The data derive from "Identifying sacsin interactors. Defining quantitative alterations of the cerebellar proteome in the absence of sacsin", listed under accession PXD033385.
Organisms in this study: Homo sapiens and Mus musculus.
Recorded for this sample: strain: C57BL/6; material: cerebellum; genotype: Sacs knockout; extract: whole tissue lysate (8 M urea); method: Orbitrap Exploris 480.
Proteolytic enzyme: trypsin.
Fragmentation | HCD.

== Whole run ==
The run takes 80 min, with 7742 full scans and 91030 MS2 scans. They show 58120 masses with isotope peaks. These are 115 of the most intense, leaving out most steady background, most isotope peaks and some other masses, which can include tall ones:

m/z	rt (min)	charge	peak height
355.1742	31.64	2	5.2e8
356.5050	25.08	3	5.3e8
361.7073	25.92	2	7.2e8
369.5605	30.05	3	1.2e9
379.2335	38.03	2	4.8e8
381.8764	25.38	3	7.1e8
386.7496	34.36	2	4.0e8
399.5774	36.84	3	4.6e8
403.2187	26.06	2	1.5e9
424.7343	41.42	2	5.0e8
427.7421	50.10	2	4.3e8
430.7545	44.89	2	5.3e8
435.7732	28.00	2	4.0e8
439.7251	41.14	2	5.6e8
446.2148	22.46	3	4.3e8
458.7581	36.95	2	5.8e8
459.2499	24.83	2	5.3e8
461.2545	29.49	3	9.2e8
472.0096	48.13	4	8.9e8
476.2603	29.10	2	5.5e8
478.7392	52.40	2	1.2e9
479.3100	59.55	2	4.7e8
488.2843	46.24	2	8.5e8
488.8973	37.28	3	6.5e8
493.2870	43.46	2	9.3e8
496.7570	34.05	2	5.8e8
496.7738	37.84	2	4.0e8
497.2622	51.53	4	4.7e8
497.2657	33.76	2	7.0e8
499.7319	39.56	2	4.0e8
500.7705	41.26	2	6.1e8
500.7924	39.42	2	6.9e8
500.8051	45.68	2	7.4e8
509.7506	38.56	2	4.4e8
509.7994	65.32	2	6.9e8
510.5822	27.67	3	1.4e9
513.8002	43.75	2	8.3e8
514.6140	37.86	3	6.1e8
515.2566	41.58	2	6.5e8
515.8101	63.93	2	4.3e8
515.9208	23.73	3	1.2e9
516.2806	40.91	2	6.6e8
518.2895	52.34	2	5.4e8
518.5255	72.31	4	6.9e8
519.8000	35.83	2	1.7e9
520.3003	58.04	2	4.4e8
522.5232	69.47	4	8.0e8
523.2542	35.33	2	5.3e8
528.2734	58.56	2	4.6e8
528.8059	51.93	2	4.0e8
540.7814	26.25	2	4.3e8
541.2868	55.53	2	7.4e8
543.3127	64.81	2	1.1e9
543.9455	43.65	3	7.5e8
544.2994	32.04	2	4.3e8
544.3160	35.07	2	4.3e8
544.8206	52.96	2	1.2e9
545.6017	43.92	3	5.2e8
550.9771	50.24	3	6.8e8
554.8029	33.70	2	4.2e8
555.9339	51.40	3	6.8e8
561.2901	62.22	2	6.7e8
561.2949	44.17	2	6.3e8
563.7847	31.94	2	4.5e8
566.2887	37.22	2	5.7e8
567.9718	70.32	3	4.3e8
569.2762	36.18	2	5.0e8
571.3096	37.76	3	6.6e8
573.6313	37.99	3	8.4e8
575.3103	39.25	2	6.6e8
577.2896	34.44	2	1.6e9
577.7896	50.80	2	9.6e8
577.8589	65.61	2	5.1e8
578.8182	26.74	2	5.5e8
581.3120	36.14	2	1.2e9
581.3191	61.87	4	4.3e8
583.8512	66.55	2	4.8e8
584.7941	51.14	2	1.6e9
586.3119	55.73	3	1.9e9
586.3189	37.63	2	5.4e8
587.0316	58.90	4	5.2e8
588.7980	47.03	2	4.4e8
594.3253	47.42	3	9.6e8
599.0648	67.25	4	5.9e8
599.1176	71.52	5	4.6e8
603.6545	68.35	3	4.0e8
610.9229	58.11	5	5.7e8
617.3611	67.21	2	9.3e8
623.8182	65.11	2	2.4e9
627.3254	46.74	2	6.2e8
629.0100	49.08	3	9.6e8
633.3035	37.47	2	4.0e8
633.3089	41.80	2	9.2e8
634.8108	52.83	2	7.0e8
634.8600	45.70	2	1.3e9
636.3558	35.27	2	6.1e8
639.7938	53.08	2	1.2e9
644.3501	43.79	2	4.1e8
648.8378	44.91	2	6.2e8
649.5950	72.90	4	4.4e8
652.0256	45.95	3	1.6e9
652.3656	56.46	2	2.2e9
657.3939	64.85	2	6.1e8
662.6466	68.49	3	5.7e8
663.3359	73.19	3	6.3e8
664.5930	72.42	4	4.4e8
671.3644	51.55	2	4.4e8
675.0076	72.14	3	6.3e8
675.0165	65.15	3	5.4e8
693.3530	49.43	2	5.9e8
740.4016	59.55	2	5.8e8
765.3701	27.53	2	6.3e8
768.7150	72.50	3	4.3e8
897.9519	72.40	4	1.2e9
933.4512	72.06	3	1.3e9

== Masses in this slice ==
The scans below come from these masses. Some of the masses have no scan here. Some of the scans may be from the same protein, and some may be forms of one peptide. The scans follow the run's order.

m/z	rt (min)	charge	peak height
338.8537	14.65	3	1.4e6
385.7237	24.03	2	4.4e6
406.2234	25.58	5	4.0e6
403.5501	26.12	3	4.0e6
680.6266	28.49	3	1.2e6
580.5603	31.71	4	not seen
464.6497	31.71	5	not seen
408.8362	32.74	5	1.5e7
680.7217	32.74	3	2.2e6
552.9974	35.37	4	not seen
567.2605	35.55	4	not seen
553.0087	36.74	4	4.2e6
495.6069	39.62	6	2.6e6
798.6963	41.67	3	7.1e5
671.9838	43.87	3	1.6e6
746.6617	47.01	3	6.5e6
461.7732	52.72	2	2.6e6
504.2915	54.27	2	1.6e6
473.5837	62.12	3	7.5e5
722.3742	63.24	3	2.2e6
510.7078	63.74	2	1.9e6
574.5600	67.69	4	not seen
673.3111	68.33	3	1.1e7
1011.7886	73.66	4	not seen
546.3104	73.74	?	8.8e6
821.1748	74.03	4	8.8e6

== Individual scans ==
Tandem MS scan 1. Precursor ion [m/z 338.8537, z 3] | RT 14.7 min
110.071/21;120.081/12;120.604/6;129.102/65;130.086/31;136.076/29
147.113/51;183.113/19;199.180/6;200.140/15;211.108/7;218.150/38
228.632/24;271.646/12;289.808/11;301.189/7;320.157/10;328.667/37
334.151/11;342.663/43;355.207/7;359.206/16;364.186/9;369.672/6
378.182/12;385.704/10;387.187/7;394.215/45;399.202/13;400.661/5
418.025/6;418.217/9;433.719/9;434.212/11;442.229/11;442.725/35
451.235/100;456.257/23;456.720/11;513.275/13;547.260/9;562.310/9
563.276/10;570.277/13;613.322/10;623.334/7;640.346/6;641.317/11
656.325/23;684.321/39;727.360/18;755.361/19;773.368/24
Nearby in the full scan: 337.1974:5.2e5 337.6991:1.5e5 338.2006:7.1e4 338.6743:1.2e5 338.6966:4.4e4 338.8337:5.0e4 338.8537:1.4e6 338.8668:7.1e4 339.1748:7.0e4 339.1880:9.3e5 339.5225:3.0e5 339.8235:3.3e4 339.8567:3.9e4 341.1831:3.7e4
Fragment matches: imm H at 110.071; imm F at 120.081; y1-H2O at 129.102; y1-NH3 at 130.086; y1 at 147.113; a2 at 200.140; b2-NH3 at 211.108; y2 at 218.150; y3 at 355.207; y6-NH3^2 at 385.704; y6^2 at 394.215; b6^2 at 399.202; int(NFR) at 418.217; y7-H2O^2 at 442.229; y7-NH3^2 at 442.725; y7^2 at 451.235; int(NFRE) at 547.260; int(FREH) at 570.277; y5-NH3 at 623.334; y5 at 640.346
ID: LNFREHAK (99%)
Protein: Microtubule-associated protein 2 (Map2, P20357)

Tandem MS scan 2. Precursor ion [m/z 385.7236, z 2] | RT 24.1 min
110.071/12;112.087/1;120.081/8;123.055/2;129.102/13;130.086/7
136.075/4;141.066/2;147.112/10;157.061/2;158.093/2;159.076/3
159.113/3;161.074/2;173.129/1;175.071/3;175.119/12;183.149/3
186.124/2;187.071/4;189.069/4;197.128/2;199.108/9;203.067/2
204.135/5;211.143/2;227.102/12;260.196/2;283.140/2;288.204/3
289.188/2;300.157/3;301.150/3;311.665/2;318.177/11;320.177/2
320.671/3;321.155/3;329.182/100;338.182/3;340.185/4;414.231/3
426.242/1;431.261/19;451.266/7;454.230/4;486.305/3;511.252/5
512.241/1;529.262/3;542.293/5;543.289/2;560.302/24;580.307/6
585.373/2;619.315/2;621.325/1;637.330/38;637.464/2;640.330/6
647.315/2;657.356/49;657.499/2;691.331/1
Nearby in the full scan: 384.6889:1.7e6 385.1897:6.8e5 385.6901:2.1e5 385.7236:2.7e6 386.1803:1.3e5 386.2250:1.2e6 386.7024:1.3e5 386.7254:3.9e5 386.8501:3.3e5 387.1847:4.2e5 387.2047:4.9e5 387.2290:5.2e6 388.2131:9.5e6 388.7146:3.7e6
Fragment matches: y1-H2O at 129.102; y1-NH3 at 130.086; y1 at 147.112; a2 at 183.149; int(PE-CO) at 199.108; b2 at 211.143; int(PE) at 227.102; y3 at 289.188; y7-H2O^2 at 320.177; y7-NH3^2 at 320.671; y7^2 at 329.182; b3 at 340.185; y5-NH3 at 414.231; y5 at 431.261; int(PEAAAA) at 511.252; y6-H2O at 542.293; y6 at 560.302; y7-NH3 at 640.330; y7 at 657.356
ID: LPEAAAAK (98%)
Protein: E3 ubiquitin-protein ligase MARCHF11 (MARCHF11, A6NNE9, Homo sapiens)

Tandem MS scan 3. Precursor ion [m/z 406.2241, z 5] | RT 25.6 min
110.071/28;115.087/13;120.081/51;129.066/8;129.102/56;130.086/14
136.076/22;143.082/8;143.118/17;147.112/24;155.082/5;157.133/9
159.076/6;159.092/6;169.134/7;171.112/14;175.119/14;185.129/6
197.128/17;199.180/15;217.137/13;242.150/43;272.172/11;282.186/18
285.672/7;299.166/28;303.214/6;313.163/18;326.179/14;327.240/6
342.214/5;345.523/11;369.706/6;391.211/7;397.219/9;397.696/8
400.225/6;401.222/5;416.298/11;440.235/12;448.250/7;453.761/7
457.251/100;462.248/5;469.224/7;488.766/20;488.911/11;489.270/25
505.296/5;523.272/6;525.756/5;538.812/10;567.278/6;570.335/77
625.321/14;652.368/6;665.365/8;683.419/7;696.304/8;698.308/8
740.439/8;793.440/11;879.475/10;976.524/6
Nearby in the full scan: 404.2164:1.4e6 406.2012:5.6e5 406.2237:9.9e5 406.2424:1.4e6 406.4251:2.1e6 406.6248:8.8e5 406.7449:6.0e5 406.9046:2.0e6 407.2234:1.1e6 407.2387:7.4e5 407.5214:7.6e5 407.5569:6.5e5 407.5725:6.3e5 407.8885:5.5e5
Fragment matches: imm H at 110.071; imm F at 120.081; y1-H2O at 129.102; y1-NH3 at 130.086; imm Y at 136.076; y1 at 147.112; y4^2 at 282.186; y2 at 303.214; b5^2 at 313.163; y9^3 at 326.179; b6^2 at 369.706; b3 at 391.211; y3 at 416.298; y8^2 at 440.235; b8^2 at 462.248; y9^2 at 488.766; b14^3 at 488.911; b5 at 625.321; y8 at 879.475; y9 at 976.524
ID: ARYPHLGQKPGGSDFLRK (99%)
Protein: cAMP-regulated phosphoprotein 19 (Arpp19, P56212)

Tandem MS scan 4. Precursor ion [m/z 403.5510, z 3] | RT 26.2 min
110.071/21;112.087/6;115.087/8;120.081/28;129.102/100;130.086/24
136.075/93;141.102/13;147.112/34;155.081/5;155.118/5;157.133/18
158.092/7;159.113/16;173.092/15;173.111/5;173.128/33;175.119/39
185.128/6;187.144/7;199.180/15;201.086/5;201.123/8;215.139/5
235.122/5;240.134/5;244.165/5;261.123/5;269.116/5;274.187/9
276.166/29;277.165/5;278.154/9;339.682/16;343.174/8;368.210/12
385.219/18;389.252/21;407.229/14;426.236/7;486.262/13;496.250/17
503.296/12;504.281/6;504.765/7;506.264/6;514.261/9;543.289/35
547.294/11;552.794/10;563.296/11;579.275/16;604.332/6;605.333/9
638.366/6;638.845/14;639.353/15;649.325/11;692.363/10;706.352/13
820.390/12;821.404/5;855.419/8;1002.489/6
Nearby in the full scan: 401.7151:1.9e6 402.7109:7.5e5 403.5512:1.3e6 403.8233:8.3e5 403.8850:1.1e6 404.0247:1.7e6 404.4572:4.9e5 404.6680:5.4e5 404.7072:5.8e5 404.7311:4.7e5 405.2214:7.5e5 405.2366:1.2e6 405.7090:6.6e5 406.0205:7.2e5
Fragment matches: imm R-NH3 at 112.087; imm Y at 136.075; y1-NH3 at 158.092; a2 at 173.128; y1 at 175.119; b2 at 201.123; y2 at 276.166; int(RAD) at 343.174; y3 at 389.252; y8-NH3^2 at 496.250; y4 at 503.296; y8^2 at 504.765; b5 at 543.289; y9-NH3^2 at 552.794; y5-NH3 at 649.325; b6 at 706.352; b7 at 820.390
ID: SLRADYNLTR (99%)
Protein: Valine--tRNA ligase (Vars1, Q9Z1Q9)

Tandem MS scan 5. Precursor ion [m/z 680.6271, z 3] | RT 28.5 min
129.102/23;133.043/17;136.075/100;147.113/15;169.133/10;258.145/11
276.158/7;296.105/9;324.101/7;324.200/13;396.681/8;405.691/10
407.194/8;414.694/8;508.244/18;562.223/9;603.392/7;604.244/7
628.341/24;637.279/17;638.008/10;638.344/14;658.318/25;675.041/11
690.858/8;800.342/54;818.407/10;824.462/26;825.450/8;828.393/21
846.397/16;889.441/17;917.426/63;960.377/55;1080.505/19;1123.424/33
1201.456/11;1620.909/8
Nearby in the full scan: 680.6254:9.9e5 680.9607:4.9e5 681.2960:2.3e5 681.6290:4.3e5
Fragment matches: y1-H2O at 129.102; imm C(cam) at 133.043; imm Y at 136.075; y1 at 147.113; y2-H2O at 258.145; y2 at 276.158; int(YC(+57.02)-CO) at 296.105; int(YC(+57.02)) at 324.101; y3 at 407.194; b8-H2O^2 at 414.694; y4 at 508.244; y8^2 at 562.223; y5 at 637.279; b6 at 658.318; y6 at 800.342; b8-H2O at 828.393; b8 at 846.397; b9 at 917.426; y7 at 960.377; b10 at 1080.505; y8 at 1123.424
ID: TTRSPDTSAYC(+57.02)YETMEK (99%)
Protein: Microtubule-associated protein 1B (Map1b, P14873)

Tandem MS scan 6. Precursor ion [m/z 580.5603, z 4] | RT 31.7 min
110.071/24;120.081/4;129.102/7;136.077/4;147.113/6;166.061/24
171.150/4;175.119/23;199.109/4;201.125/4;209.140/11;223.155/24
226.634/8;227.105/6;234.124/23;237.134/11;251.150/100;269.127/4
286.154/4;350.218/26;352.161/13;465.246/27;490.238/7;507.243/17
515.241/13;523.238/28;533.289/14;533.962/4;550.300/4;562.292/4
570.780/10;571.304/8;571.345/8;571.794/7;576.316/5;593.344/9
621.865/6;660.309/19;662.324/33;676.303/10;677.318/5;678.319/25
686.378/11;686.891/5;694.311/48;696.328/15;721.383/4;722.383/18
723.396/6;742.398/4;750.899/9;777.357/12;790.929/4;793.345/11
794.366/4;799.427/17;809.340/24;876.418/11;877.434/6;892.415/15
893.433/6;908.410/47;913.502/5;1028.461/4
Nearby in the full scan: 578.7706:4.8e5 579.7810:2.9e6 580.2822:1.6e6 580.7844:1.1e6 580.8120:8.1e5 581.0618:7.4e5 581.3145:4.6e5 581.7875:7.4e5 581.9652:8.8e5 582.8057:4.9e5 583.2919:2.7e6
Fragment matches: imm Y at 136.077; y1 at 175.119; b2-NH3 at 269.127; b2 at 286.154; y13^3 at 533.289; b5-NH3 at 576.316; b5 at 593.344; y10^2 at 621.865; b12-NH3^2 at 678.319; y11^2 at 686.378; b6 at 722.383; y12-NH3^2 at 742.398; y12^2 at 750.899; y13^2 at 799.427
ID: ERPPIEPEETPPRPSLYRR (90%)
Protein: Acylglycerol kinase, mitochondrial (Agk, Q9ESW4)

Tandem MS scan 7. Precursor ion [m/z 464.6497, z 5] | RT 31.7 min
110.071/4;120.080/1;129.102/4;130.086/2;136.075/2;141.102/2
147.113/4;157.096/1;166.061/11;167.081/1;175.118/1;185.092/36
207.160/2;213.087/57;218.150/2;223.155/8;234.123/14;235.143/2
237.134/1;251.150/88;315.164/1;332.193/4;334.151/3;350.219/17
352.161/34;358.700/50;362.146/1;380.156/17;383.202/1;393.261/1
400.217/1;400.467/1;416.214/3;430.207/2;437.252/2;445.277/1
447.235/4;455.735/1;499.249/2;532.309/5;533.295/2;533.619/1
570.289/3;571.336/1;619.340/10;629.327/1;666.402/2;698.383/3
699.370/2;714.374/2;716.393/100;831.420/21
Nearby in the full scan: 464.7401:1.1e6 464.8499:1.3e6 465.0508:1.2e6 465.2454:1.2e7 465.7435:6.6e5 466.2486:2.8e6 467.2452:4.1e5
Fragment matches: imm Y at 136.075; y1 at 175.118; b3 at 383.202; y13^3 at 533.295; y9^2 at 571.336
ID: ERPPIEPEETPPRPSLYRR (60%)
Protein: Acylglycerol kinase, mitochondrial (Agk, Q9ESW4), if the peptide is right

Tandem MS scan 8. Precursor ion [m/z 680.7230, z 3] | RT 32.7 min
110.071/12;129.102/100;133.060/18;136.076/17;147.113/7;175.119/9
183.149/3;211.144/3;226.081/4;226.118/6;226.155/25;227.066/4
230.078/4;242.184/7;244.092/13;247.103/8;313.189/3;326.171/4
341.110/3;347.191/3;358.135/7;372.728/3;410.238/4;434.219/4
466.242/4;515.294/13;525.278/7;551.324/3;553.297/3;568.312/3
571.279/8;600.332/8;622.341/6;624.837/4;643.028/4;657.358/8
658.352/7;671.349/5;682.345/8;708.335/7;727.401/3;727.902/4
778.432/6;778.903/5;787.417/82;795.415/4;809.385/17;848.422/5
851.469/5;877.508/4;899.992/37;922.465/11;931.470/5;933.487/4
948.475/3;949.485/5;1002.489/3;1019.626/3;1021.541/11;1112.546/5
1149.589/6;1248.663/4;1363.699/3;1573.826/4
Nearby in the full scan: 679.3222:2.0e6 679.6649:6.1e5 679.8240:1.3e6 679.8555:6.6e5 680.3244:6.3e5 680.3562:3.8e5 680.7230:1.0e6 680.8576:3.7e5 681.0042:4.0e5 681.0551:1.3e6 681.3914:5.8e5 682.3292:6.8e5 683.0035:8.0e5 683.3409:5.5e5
Fragment matches: imm H at 110.071; y1 at 175.119; int(PI-CO) at 183.149; int(PI) at 211.144; int(KP) at 226.155; b2 at 242.184; int(PID) at 326.171; y3 at 434.219; int(PIDVQ) at 553.297; y4 at 571.279; y15^3 at 600.332; y10^2 at 624.837; y16^3 at 643.028; y11^2 at 682.345; y5 at 708.335; y13-NH3^2 at 778.903; y13^2 at 787.417; y6 at 809.385; y14^2 at 851.469; y15^2 at 899.992; y7 at 922.465; b9 at 1019.626; y8 at 1021.541; y9 at 1149.589; y10 at 1248.663; y11 at 1363.699; y13 at 1573.826
ID: LKPKPIDVQVITHHMQR (99%)
Protein: Actin-related protein 3 (Actr3, Q99JY9)

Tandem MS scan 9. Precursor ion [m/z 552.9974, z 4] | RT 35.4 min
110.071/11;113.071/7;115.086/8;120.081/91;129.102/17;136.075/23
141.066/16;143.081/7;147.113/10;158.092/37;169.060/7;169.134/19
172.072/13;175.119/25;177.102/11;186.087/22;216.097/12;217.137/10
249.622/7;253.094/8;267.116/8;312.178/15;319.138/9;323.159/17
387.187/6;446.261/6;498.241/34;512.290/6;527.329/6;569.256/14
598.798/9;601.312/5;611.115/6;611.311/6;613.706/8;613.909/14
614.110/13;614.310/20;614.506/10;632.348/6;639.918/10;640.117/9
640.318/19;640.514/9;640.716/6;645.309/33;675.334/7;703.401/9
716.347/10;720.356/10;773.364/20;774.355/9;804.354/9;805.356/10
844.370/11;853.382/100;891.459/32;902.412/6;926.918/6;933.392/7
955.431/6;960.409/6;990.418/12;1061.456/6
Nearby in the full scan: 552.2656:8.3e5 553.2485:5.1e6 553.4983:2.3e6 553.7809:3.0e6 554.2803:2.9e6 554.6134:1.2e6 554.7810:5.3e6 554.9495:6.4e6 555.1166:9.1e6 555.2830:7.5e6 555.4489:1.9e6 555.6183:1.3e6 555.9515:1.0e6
Fragment matches: imm H at 110.071; imm F at 120.081; imm Y at 136.075; a2 at 158.092; b2-NH3 at 169.060; int(NG) at 172.072; y1 at 175.119; b2 at 186.087; y4^2 at 249.622; y2 at 312.178; int(NGF) at 319.138; y5^2 at 323.159; y7^2 at 387.187; y4 at 498.241; y14^3 at 569.256; y5 at 645.309; y6 at 716.347; y7 at 773.364; int(PYREEE) at 804.354; y14-H2O^2 at 844.370; y14^2 at 853.382; y8 at 902.412; y15^2 at 926.918; y16^2 at 955.431
ID: NANGFPYREEEEGAFGEHR (99%)
Protein: Microtubule-associated protein 2 (Map2, P20357)

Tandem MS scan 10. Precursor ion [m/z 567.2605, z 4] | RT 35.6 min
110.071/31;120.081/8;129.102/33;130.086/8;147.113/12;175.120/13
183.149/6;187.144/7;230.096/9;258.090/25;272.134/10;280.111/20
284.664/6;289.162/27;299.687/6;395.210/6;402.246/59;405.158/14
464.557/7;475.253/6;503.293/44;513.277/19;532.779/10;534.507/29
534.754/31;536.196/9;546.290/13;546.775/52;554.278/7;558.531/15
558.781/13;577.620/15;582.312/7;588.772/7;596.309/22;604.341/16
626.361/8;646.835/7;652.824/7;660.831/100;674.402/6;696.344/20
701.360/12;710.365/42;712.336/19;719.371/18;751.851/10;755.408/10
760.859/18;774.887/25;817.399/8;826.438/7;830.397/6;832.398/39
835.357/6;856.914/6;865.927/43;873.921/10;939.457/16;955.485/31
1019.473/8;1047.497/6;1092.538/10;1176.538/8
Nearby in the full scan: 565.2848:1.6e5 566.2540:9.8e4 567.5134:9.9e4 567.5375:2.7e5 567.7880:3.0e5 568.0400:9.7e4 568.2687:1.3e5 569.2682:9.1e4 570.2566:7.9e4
Fragment matches: imm F at 120.081; y1-H2O at 129.102; y1-NH3 at 130.086; y1 at 147.113; y7^2 at 395.210; int(PC(+57.02)F) at 405.158; y12^3 at 464.557; y4 at 475.253; y18^4 at 534.507; y18^4+i at 534.754; b4 at 536.196; y5 at 546.290; y15^3 at 577.620; y10^2 at 588.772; y11^2 at 652.824; y12^2 at 696.344; y18^3 at 712.336; y13-H2O^2 at 751.851; y13^2 at 760.859; y14^2 at 817.399; y15-H2O^2 at 856.914; y15^2 at 865.927; y16^2 at 939.457; y17^2 at 1019.473; y9 at 1047.497; y10 at 1176.538
ID: MPC(+57.02)FPIESKEEEDKAEQAK (90%)
Protein: Microtubule-associated protein 2 (Map2, P20357)

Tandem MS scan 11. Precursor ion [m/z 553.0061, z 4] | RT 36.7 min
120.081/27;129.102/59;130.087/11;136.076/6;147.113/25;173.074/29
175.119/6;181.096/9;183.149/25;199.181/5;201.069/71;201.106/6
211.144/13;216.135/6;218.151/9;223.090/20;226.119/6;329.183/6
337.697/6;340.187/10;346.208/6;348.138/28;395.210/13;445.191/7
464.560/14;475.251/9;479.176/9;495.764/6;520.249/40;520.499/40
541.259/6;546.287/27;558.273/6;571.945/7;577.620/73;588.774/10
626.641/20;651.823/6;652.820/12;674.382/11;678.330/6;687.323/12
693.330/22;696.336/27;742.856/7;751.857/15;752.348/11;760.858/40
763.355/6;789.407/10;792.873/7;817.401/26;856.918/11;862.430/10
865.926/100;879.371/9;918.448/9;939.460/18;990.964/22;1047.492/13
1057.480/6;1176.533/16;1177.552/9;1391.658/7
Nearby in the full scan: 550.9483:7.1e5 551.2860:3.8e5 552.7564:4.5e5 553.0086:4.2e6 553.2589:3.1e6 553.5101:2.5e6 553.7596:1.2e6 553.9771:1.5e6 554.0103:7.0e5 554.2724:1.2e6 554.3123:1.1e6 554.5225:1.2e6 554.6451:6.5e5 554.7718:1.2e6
Against scan 10, the neutral mass is about 57.02 Da lighter. Shared peaks include that scan's y11^2, y12^2, y12^3, y13^2, y14^2, y15^2, y15^3 and y16^2. Shifted by that mass, divided by the ion's charge: that scan's b4 to 479.176, y17^2 to 990.964, y18^3 to 693.330, y18^4 to 520.249.
Fragment matches: imm F at 120.081; y1-H2O at 129.102; y1-NH3 at 130.087; y1 at 147.113; int(PC-CO) at 173.074; int(PI-CO) at 183.149; int(PC) at 201.069; a2 at 201.106; int(PI) at 211.144; int(SK) at 216.135; y2 at 218.151; y3-NH3 at 329.183; y6^2 at 337.697; int(PIE) at 340.187; y3 at 346.208; int(PCF) at 348.138; y7^2 at 395.210; int(PCFP) at 445.191; y12^3 at 464.560; y4 at 475.251; b4 at 479.176; y18^4 at 520.249; y18^4+i at 520.499; y5 at 546.287; int(PCFPI) at 558.273; y15^3 at 577.620; y10^2 at 588.774; y16^3 at 626.641; y11^2 at 652.820; y6 at 674.382; y12-H2O^2 at 687.323; y18^3 at 693.330; y12^2 at 696.336; y13-H2O^2 at 751.857; y13-NH3^2 at 752.348; y13^2 at 760.858; y7 at 789.407; y14^2 at 817.401; y15-H2O^2 at 856.918; y15^2 at 865.926; y8 at 918.448; y16^2 at 939.460; y17^2 at 990.964; y9 at 1047.492; y10 at 1176.533; y12 at 1391.658
ID: MPCFPIESKEEEDKAEQAK (99%)
Protein: Microtubule-associated protein 2 (Map2, P20357)

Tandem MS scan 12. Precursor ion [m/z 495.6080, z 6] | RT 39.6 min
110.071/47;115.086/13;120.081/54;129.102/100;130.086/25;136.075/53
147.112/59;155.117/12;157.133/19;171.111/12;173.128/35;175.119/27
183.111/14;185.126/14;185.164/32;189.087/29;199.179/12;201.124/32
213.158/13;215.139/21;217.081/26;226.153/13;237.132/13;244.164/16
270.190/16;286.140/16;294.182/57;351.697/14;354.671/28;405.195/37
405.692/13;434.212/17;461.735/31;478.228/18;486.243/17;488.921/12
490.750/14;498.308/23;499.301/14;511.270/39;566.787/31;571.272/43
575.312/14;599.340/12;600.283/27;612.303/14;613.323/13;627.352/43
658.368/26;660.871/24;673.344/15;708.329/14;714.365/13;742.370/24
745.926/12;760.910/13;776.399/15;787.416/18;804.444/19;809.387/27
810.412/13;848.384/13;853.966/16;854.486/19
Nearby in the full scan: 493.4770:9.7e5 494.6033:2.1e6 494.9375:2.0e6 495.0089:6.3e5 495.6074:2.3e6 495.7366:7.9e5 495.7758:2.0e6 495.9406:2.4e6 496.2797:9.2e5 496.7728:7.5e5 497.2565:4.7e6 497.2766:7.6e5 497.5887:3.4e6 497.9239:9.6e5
Compared with scan 8, this peptide measures about 928.46 Da heavier. Recurring here: scan 8's y1, y3, y4, y5, y6 and y13^2.
Fragment matches: imm H at 110.071; a2 at 173.128; y1 at 175.119; b2-H2O at 183.111; b2 at 201.124; y4^2 at 286.140; y5^2 at 354.671; y6^2 at 405.195; y3 at 434.212; y7^2 at 461.735; y8^2 at 511.270; y9-NH3^2 at 566.787; y4 at 571.272; y9^2 at 575.312; y11-H2O^2 at 673.344; y5 at 708.329; y13^2 at 787.416; y6 at 809.387
ID: LSEELSGGRLKPKPIDVQVITHHMQR (90%)
Protein: Actin-related protein 3 (Actr3, Q99JY9)

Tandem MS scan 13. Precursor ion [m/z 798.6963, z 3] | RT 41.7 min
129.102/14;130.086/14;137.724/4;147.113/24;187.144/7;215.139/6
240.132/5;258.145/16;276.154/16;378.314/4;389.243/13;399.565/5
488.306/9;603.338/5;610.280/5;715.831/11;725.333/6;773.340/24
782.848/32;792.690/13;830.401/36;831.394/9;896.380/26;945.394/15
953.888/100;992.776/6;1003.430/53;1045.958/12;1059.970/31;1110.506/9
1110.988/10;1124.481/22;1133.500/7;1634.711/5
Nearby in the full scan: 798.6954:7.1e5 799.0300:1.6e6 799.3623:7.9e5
Fragment matches: y1-H2O at 129.102; y1-NH3 at 130.086; y1 at 147.113; y2-H2O at 258.145; y2 at 276.154; y3 at 389.243; y4 at 488.306; y5 at 603.338; b13^2 at 715.831; y12^2 at 725.333; b14^2 at 773.340; y13^2 at 782.848; p-H2O^3 at 792.690; b8 at 830.401; y7-H2O at 831.394; b16^2 at 896.380; b17-NH3^2 at 945.394; b17^2 at 953.888; b18^2 at 1003.430; y19-H2O^2 at 1045.958; b19^2 at 1059.970; y20-H2O^2 at 1110.506; y20-NH3^2 at 1110.988; b20^2 at 1124.481
ID: RESVVSGDDRAEEDMDDVLEK (90%)
Protein: Microtubule-associated protein 1B (Map1b, P14873)

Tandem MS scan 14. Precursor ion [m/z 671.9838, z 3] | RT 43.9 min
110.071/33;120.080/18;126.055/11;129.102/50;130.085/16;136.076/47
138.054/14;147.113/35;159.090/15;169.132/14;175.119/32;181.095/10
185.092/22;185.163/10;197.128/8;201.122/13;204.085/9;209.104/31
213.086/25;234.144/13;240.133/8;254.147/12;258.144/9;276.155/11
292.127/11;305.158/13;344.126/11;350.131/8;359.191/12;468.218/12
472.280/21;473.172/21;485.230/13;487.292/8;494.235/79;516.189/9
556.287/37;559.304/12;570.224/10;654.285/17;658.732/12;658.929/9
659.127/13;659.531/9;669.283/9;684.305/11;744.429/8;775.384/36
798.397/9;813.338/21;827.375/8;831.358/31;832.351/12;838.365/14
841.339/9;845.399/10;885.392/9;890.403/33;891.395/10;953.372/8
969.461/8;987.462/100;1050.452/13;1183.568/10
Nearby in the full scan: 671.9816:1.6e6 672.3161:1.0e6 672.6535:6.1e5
Fragment matches: y1-H2O at 129.102; y1-NH3 at 130.085; y1 at 147.113; int(PV-CO) at 169.132; int(SP) at 185.092; int(PV) at 197.128; int(SL) at 201.122; int(PD) at 213.086; b3-H2O at 254.147; y2-H2O at 258.144; y2 at 276.155; int(PMD) at 344.126; b4 at 359.191; y4 at 472.280; int(PMDE) at 473.172; y9-H2O^2 at 485.230; y9^2 at 494.235; int(PDSES) at 516.189; y5 at 559.304; int(PMDEP) at 570.224; b7-H2O at 684.305; y7 at 775.384; b8-H2O at 813.338; b8 at 831.358; y8 at 890.403; y9-H2O at 969.461; y9 at 987.462; y11 at 1183.568
ID: ASLSPMDEPVPDSESPVEK (99%)
Protein: Microtubule-associated protein 1B (Map1b, P14873)

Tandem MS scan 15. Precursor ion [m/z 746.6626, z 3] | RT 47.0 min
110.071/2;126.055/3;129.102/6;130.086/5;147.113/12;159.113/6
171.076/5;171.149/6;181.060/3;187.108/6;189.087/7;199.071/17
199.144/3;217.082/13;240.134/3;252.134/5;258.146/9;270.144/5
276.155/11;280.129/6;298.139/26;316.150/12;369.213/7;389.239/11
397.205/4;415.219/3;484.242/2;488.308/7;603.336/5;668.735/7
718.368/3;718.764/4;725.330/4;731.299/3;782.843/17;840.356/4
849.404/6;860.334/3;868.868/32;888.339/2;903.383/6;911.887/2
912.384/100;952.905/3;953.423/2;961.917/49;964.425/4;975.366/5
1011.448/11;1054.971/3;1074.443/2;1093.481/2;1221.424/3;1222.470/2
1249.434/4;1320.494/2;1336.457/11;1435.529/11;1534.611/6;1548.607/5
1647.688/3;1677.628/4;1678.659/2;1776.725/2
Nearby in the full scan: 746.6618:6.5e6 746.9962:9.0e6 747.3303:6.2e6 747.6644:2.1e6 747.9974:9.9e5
Relative to scan 13, the neutral mass is about 156.10 Da lighter. Shared peaks include that scan's y1, y2, y3, y4, y5, y12^2 and y13^2.
Fragment matches: y1-H2O at 129.102; y1-NH3 at 130.086; y1 at 147.113; int(SV-CO) at 159.113; int(VV-CO) at 171.149; int(SV) at 187.108; a2 at 189.087; b2-H2O at 199.071; int(VV) at 199.144; b2 at 217.082; y2-H2O at 258.146; y2 at 276.155; b3-H2O at 298.139; b3 at 316.150; y3 at 389.239; b4-H2O at 397.205; b4 at 415.219; b5-H2O at 484.242; y4 at 488.308; y5 at 603.336; y6 at 718.368; y12^2 at 725.330; y13^2 at 782.843; y14^2 at 840.356; y7 at 849.404; y15^2 at 868.868; y16-H2O^2 at 903.383; y16^2 at 912.384; y17-H2O^2 at 952.905; y17^2 at 961.917; y8 at 964.425; y18^2 at 1011.448; y19^2 at 1054.971; y9 at 1093.481
ID: ESVVSGDDRAEEDMDDVLEK (99%)
Protein: Microtubule-associated protein 1B (Map1b, P14873)

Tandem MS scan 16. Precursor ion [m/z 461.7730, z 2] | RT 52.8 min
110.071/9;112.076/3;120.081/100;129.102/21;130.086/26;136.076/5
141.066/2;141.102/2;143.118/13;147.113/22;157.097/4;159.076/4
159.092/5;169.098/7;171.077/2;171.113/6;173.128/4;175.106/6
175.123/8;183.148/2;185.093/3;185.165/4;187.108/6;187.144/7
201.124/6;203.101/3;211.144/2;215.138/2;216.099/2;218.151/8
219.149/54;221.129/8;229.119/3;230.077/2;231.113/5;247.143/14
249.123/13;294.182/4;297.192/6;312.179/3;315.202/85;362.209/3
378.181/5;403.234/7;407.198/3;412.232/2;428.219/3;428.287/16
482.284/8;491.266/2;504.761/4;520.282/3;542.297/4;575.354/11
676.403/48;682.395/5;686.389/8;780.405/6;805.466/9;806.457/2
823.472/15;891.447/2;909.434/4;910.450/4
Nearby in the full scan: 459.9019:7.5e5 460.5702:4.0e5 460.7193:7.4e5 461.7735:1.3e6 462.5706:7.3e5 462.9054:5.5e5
Fragment matches: imm F at 120.081; y1-H2O at 129.102; y1-NH3 at 130.086; int(PA-CO) at 141.102; y1 at 147.113; int(PA) at 169.098; int(LP-CO) at 183.148; y2-NH3 at 201.124; int(LP) at 211.144; y2 at 218.151; a2 at 219.149; int(FT-CO) at 221.129; int(FT-H2O) at 231.113; b2 at 247.143; int(FT) at 249.123; y3-H2O at 297.192; y3 at 315.202; int(TFL) at 362.209; y7-H2O^2 at 403.234; y4 at 428.287; y5 at 575.354; y6 at 676.403; y7-H2O at 805.466; y7 at 823.472
ID: VFTFLPAK (99%)
Protein: F-box only protein 22 (Fbxo22, Q78JE5)

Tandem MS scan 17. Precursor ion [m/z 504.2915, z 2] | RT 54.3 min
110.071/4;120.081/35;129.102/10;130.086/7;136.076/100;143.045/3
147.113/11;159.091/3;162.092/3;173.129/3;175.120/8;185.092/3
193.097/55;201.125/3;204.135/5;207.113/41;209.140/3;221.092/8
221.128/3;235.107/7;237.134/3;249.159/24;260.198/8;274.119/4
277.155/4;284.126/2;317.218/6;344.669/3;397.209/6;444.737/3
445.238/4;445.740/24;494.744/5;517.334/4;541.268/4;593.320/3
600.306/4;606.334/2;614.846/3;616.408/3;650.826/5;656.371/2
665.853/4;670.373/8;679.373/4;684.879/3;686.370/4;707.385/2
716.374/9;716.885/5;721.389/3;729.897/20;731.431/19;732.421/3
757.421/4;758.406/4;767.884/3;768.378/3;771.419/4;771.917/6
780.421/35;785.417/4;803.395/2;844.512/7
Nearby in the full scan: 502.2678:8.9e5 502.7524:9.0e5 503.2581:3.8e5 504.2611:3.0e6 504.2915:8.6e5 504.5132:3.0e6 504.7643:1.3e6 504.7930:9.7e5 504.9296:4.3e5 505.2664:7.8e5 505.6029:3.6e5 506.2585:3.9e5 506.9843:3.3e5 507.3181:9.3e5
Fragment matches: y1-H2O at 129.102; y1-NH3 at 130.086; imm Y at 136.076; y1 at 147.113; y2 at 204.135; a2 at 249.159; b2 at 277.155; y3 at 317.218; y5 at 517.334; y6 at 616.408; y7 at 731.431; y8 at 844.512
ID: YLDVSILGK (99%)
Protein: N(6)-adenosine-methyltransferase catalytic subunit METTL3 (Mettl3, Q8C3P7)

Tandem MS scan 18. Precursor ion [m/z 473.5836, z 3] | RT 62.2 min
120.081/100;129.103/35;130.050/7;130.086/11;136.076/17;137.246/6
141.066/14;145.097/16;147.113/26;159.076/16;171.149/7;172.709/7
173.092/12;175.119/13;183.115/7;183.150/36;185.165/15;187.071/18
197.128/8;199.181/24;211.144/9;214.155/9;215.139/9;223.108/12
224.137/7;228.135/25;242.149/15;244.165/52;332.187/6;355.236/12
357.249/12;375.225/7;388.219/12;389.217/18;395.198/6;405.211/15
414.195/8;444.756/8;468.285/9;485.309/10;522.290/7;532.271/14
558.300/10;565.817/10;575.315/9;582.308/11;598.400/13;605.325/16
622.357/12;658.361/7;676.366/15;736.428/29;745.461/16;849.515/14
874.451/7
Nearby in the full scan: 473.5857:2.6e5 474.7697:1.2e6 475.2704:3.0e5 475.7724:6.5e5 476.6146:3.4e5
Fragment matches: imm F at 120.081; y1-H2O at 129.103; y1-NH3 at 130.086; y1 at 147.113; a2 at 159.076; b2 at 187.071; y2 at 244.165; int(IQL) at 355.236; y3 at 357.249; int(FIQ) at 389.217; b4 at 414.195; y4-NH3 at 468.285; y4 at 485.309; y9-H2O^2 at 558.300; y5 at 598.400; y6 at 745.461
ID: GEVQMEFIQLPK (99%)
Protein: Microtubule-associated protein 2 (Map2, P20357)

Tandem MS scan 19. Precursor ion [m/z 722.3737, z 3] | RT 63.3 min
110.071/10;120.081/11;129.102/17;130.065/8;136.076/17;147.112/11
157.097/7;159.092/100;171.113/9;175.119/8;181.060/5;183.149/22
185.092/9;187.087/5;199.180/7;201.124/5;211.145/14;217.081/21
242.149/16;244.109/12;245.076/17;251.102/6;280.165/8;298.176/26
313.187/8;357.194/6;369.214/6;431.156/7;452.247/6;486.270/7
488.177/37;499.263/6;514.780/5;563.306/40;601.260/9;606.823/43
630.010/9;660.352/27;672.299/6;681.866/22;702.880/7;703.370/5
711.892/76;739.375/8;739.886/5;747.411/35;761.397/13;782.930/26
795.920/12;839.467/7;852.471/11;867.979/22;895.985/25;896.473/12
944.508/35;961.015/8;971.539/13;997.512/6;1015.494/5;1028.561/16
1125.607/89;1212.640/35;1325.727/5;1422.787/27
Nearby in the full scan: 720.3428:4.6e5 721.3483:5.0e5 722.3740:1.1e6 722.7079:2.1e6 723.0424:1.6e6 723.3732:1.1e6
Fragment matches: y1-H2O at 129.102; y1 at 147.112; int(SP-CO) at 157.097; imm W at 159.092; int(GL) at 171.113; int(PI-CO) at 183.149; int(SP) at 185.092; int(IS) at 201.124; int(PI) at 211.145; a2 at 217.081; int(GLA) at 242.149; int(WG) at 244.109; b2 at 245.076; int(PIS-H2O) at 280.165; int(PIS) at 298.176; int(GLAA) at 313.187; int(WGL) at 357.194; int(APIS) at 369.214; b3 at 431.156; int(PISPG) at 452.247; y8^2 at 486.270; b4 at 488.177; y9^2 at 514.780; b5 at 601.260; y11^2 at 606.823; y5 at 660.352; b6 at 672.299; y13-H2O^2 at 702.880; y13-NH3^2 at 703.370; y13^2 at 711.892; y14^2 at 747.411; y6 at 761.397; y15^2 at 782.930; y16^2 at 839.467; y17^2 at 867.979; y18^2 at 961.015; y8 at 971.539; y9 at 1028.561; y10 at 1125.607; y11 at 1212.640; y12 at 1325.727; y13 at 1422.787
ID: DEWGLAAPISPGPLTPMREK (98%)
Protein: Microtubule-associated protein 2 (Map2, P20357)

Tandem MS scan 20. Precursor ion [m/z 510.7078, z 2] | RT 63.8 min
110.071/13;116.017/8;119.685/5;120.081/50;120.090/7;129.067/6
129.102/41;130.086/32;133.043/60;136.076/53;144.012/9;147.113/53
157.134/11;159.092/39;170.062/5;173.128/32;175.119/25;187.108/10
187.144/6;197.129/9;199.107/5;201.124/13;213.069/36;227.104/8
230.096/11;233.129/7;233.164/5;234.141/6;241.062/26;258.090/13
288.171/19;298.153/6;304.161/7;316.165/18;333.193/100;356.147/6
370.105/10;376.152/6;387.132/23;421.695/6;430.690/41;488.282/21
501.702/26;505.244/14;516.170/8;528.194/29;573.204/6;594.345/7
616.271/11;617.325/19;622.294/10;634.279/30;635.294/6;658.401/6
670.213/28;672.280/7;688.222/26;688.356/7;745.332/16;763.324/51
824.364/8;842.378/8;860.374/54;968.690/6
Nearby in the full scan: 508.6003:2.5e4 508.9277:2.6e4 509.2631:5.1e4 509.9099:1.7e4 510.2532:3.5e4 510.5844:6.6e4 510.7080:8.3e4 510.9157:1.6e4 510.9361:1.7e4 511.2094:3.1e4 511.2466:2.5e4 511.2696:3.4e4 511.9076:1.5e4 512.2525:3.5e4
Fragment matches: y1-H2O at 129.102; y1-NH3 at 130.086; a1 at 133.043; y1 at 147.113; imm W at 159.092; int(PE-CO) at 199.107; int(PE) at 227.104; a2 at 230.096; b2 at 258.090; y2-NH3 at 316.165; y2 at 333.193; b3 at 387.132; y7-H2O^2 at 421.695; y7^2 at 430.690; p-H2O^2 at 501.702; y4 at 505.244; b4 at 516.170; int(PEEGD) at 528.194; b5 at 573.204; y5-H2O at 616.271; y5 at 634.279; b6-H2O at 670.213; b6 at 688.222; y6 at 763.324; y7-H2O at 842.378; y7 at 860.374
ID: C(+57.02)PEEGDWK (99%)
Protein: Microtubule-associated protein 1B (Map1b, P14873)

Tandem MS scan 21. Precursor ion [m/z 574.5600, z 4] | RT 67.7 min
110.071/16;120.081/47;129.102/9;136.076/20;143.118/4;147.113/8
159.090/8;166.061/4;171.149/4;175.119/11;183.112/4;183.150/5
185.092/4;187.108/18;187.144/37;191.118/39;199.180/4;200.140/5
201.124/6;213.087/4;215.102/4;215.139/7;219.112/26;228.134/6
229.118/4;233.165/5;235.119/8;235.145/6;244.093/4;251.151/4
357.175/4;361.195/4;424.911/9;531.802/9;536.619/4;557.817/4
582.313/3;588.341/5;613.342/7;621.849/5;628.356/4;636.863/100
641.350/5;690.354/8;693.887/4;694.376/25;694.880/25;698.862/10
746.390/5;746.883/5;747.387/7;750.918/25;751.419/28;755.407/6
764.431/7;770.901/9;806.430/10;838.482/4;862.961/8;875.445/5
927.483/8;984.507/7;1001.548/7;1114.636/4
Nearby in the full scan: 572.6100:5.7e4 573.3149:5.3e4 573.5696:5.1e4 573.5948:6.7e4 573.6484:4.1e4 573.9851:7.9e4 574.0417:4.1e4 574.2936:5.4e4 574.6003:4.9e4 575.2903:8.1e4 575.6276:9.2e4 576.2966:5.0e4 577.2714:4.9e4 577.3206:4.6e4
Fragment matches: imm H at 110.071; imm Y at 136.076; imm W at 159.090; y1 at 175.119; a2 at 187.144; b2 at 215.139; int(LNE) at 357.175; y2 at 361.195; y5 at 690.354; y17^3 at 694.376; y12^2 at 770.901; y13^2 at 806.430; y14^2 at 862.961; y15^2 at 927.483; y16^2 at 984.507
ID: TILNELAPRLPSYHSLEWR (99%)
Protein: COMM domain-containing protein 2 (Commd2, Q8BXC6)

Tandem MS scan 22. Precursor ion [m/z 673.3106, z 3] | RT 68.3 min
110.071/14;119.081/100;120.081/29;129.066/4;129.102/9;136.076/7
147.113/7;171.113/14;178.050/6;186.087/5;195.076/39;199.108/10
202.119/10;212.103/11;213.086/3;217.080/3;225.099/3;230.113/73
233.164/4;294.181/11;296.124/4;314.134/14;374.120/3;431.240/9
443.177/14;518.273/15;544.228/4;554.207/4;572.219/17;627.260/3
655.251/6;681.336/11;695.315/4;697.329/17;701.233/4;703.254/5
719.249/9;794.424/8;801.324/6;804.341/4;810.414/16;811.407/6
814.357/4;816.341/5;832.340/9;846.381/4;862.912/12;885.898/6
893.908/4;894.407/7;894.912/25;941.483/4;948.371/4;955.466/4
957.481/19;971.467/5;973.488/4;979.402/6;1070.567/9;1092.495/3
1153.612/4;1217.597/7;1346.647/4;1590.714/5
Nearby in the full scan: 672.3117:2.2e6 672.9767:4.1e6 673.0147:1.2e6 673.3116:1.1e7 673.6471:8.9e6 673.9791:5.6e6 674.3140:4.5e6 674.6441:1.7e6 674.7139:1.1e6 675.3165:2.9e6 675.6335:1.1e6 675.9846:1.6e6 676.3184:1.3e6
Fragment matches: imm H at 110.071; imm F at 120.081; y1-H2O at 129.102; imm Y at 136.076; y1 at 147.113; a2 at 202.119; b2-H2O at 212.103; b2-NH3 at 213.086; b2 at 230.113; y2 at 294.181; int(PTD-H2O) at 296.124; int(PTD) at 314.134; int(DEE) at 374.120; y3 at 431.240; int(PTDE) at 443.177; y4 at 518.273; int(PTDEE) at 572.219; b6-NH3 at 655.251; y5 at 681.336; y6 at 794.424; b7 at 801.324; y13^2 at 846.381; y14-H2O^2 at 885.898; y14^2 at 894.912; y7 at 941.483; y9 at 1217.597; y10 at 1346.647; y12 at 1590.714
ID: TQPTDEEM(+31.99)LFIYSHFK (85%)
Protein: Acyl-CoA-binding protein (Dbi, P31786)

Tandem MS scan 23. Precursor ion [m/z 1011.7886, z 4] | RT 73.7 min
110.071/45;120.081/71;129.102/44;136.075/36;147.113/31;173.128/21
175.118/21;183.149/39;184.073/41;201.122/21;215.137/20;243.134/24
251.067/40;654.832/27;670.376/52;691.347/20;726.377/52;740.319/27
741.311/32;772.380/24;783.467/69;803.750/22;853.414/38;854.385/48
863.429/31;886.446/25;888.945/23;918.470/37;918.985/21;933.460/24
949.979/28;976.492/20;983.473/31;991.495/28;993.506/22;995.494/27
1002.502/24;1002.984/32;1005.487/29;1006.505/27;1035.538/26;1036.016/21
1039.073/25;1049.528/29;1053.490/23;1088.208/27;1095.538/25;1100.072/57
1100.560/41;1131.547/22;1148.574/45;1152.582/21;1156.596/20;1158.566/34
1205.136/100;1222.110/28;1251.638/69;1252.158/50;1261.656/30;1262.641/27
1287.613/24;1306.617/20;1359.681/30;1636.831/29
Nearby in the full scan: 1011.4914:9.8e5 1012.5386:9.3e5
Fragment matches: imm H at 110.071; y1-H2O at 129.102; imm Y at 136.075; y1 at 147.113; b12^2 at 654.832; b6 at 670.376; y7 at 726.377; b7 at 783.467; y22^3 at 803.750; y8 at 863.429; y17^2 at 918.470; y9 at 1049.528; y20^2 at 1100.072; y10-NH3 at 1131.547; y10 at 1148.574; y21^2 at 1156.596; y22^2 at 1205.136; y11 at 1261.656
ID: DKAELILPNGQEVDIPISYLTSVSSLIVWHPANPAEK (90%)
Protein: Microtubule-associated protein 1B (Map1b, P14873)

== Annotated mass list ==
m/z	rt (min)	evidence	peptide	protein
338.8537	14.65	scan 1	LNFREHAK	Map2
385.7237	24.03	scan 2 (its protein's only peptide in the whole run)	LPEAAAAK	MARCHF11 (rests on one peptide)
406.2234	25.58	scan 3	ARYPHLGQKPGGSDFLRK	Arpp19
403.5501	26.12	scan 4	SLRADYNLTR	Vars1
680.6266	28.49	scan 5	TTRSPDTSAYC(+57.02)YETMEK	Map1b
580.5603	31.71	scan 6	ERPPIEPEETPPRPSLYRR	Agk
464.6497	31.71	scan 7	ERPPIEPEETPPRPSLYRR (uncertain)	Agk, if the peptide is right
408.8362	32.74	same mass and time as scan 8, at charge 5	LKPKPIDVQVITHHMQR	Actr3
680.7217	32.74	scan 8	LKPKPIDVQVITHHMQR	Actr3
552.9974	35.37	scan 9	NANGFPYREEEEGAFGEHR	Map2
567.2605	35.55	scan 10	MPC(+57.02)FPIESKEEEDKAEQAK	Map2
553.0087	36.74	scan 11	MPCFPIESKEEEDKAEQAK	Map2
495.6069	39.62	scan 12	LSEELSGGRLKPKPIDVQVITHHMQR	Actr3
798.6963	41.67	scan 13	RESVVSGDDRAEEDMDDVLEK	Map1b
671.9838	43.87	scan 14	ASLSPMDEPVPDSESPVEK	Map1b
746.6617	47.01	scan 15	ESVVSGDDRAEEDMDDVLEK	Map1b
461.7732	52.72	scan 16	VFTFLPAK	Fbxo22
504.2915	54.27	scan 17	YLDVSILGK	Mettl3
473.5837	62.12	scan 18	GEVQMEFIQLPK	Map2
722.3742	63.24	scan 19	DEWGLAAPISPGPLTPMREK	Map2
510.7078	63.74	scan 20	C(+57.02)PEEGDWK	Map1b
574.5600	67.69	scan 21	TILNELAPRLPSYHSLEWR	Commd2
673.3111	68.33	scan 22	TQPTDEEM(+31.99)LFIYSHFK	Dbi
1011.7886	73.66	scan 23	DKAELILPNGQEVDIPISYLTSVSSLIVWHPANPAEK	Map1b
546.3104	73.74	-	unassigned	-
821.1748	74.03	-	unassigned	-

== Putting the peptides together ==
- Scans 1, 9, 10, 11, 18 and 19: 5 peptides of Microtubule-associated protein 2 (Map2, P20357). These scans cover residues 44-62, 274-293, 757-775, 1196-1207 and 1763-1770 of its 1828 residues.
- Scans 5, 13, 14, 15, 20 and 23: 6 peptides of Microtubule-associated protein 1B (Map1b, P14873). These scans cover residues 190-197, 447-483, 987-1007, 1370-1388 and 2027-2043 of its 2464 residues.
- Scans 8 and 12: 2 peptides of Actin-related protein 3 (Actr3, Q99JY9). These scans cover residues 349-374 of its 418 residues.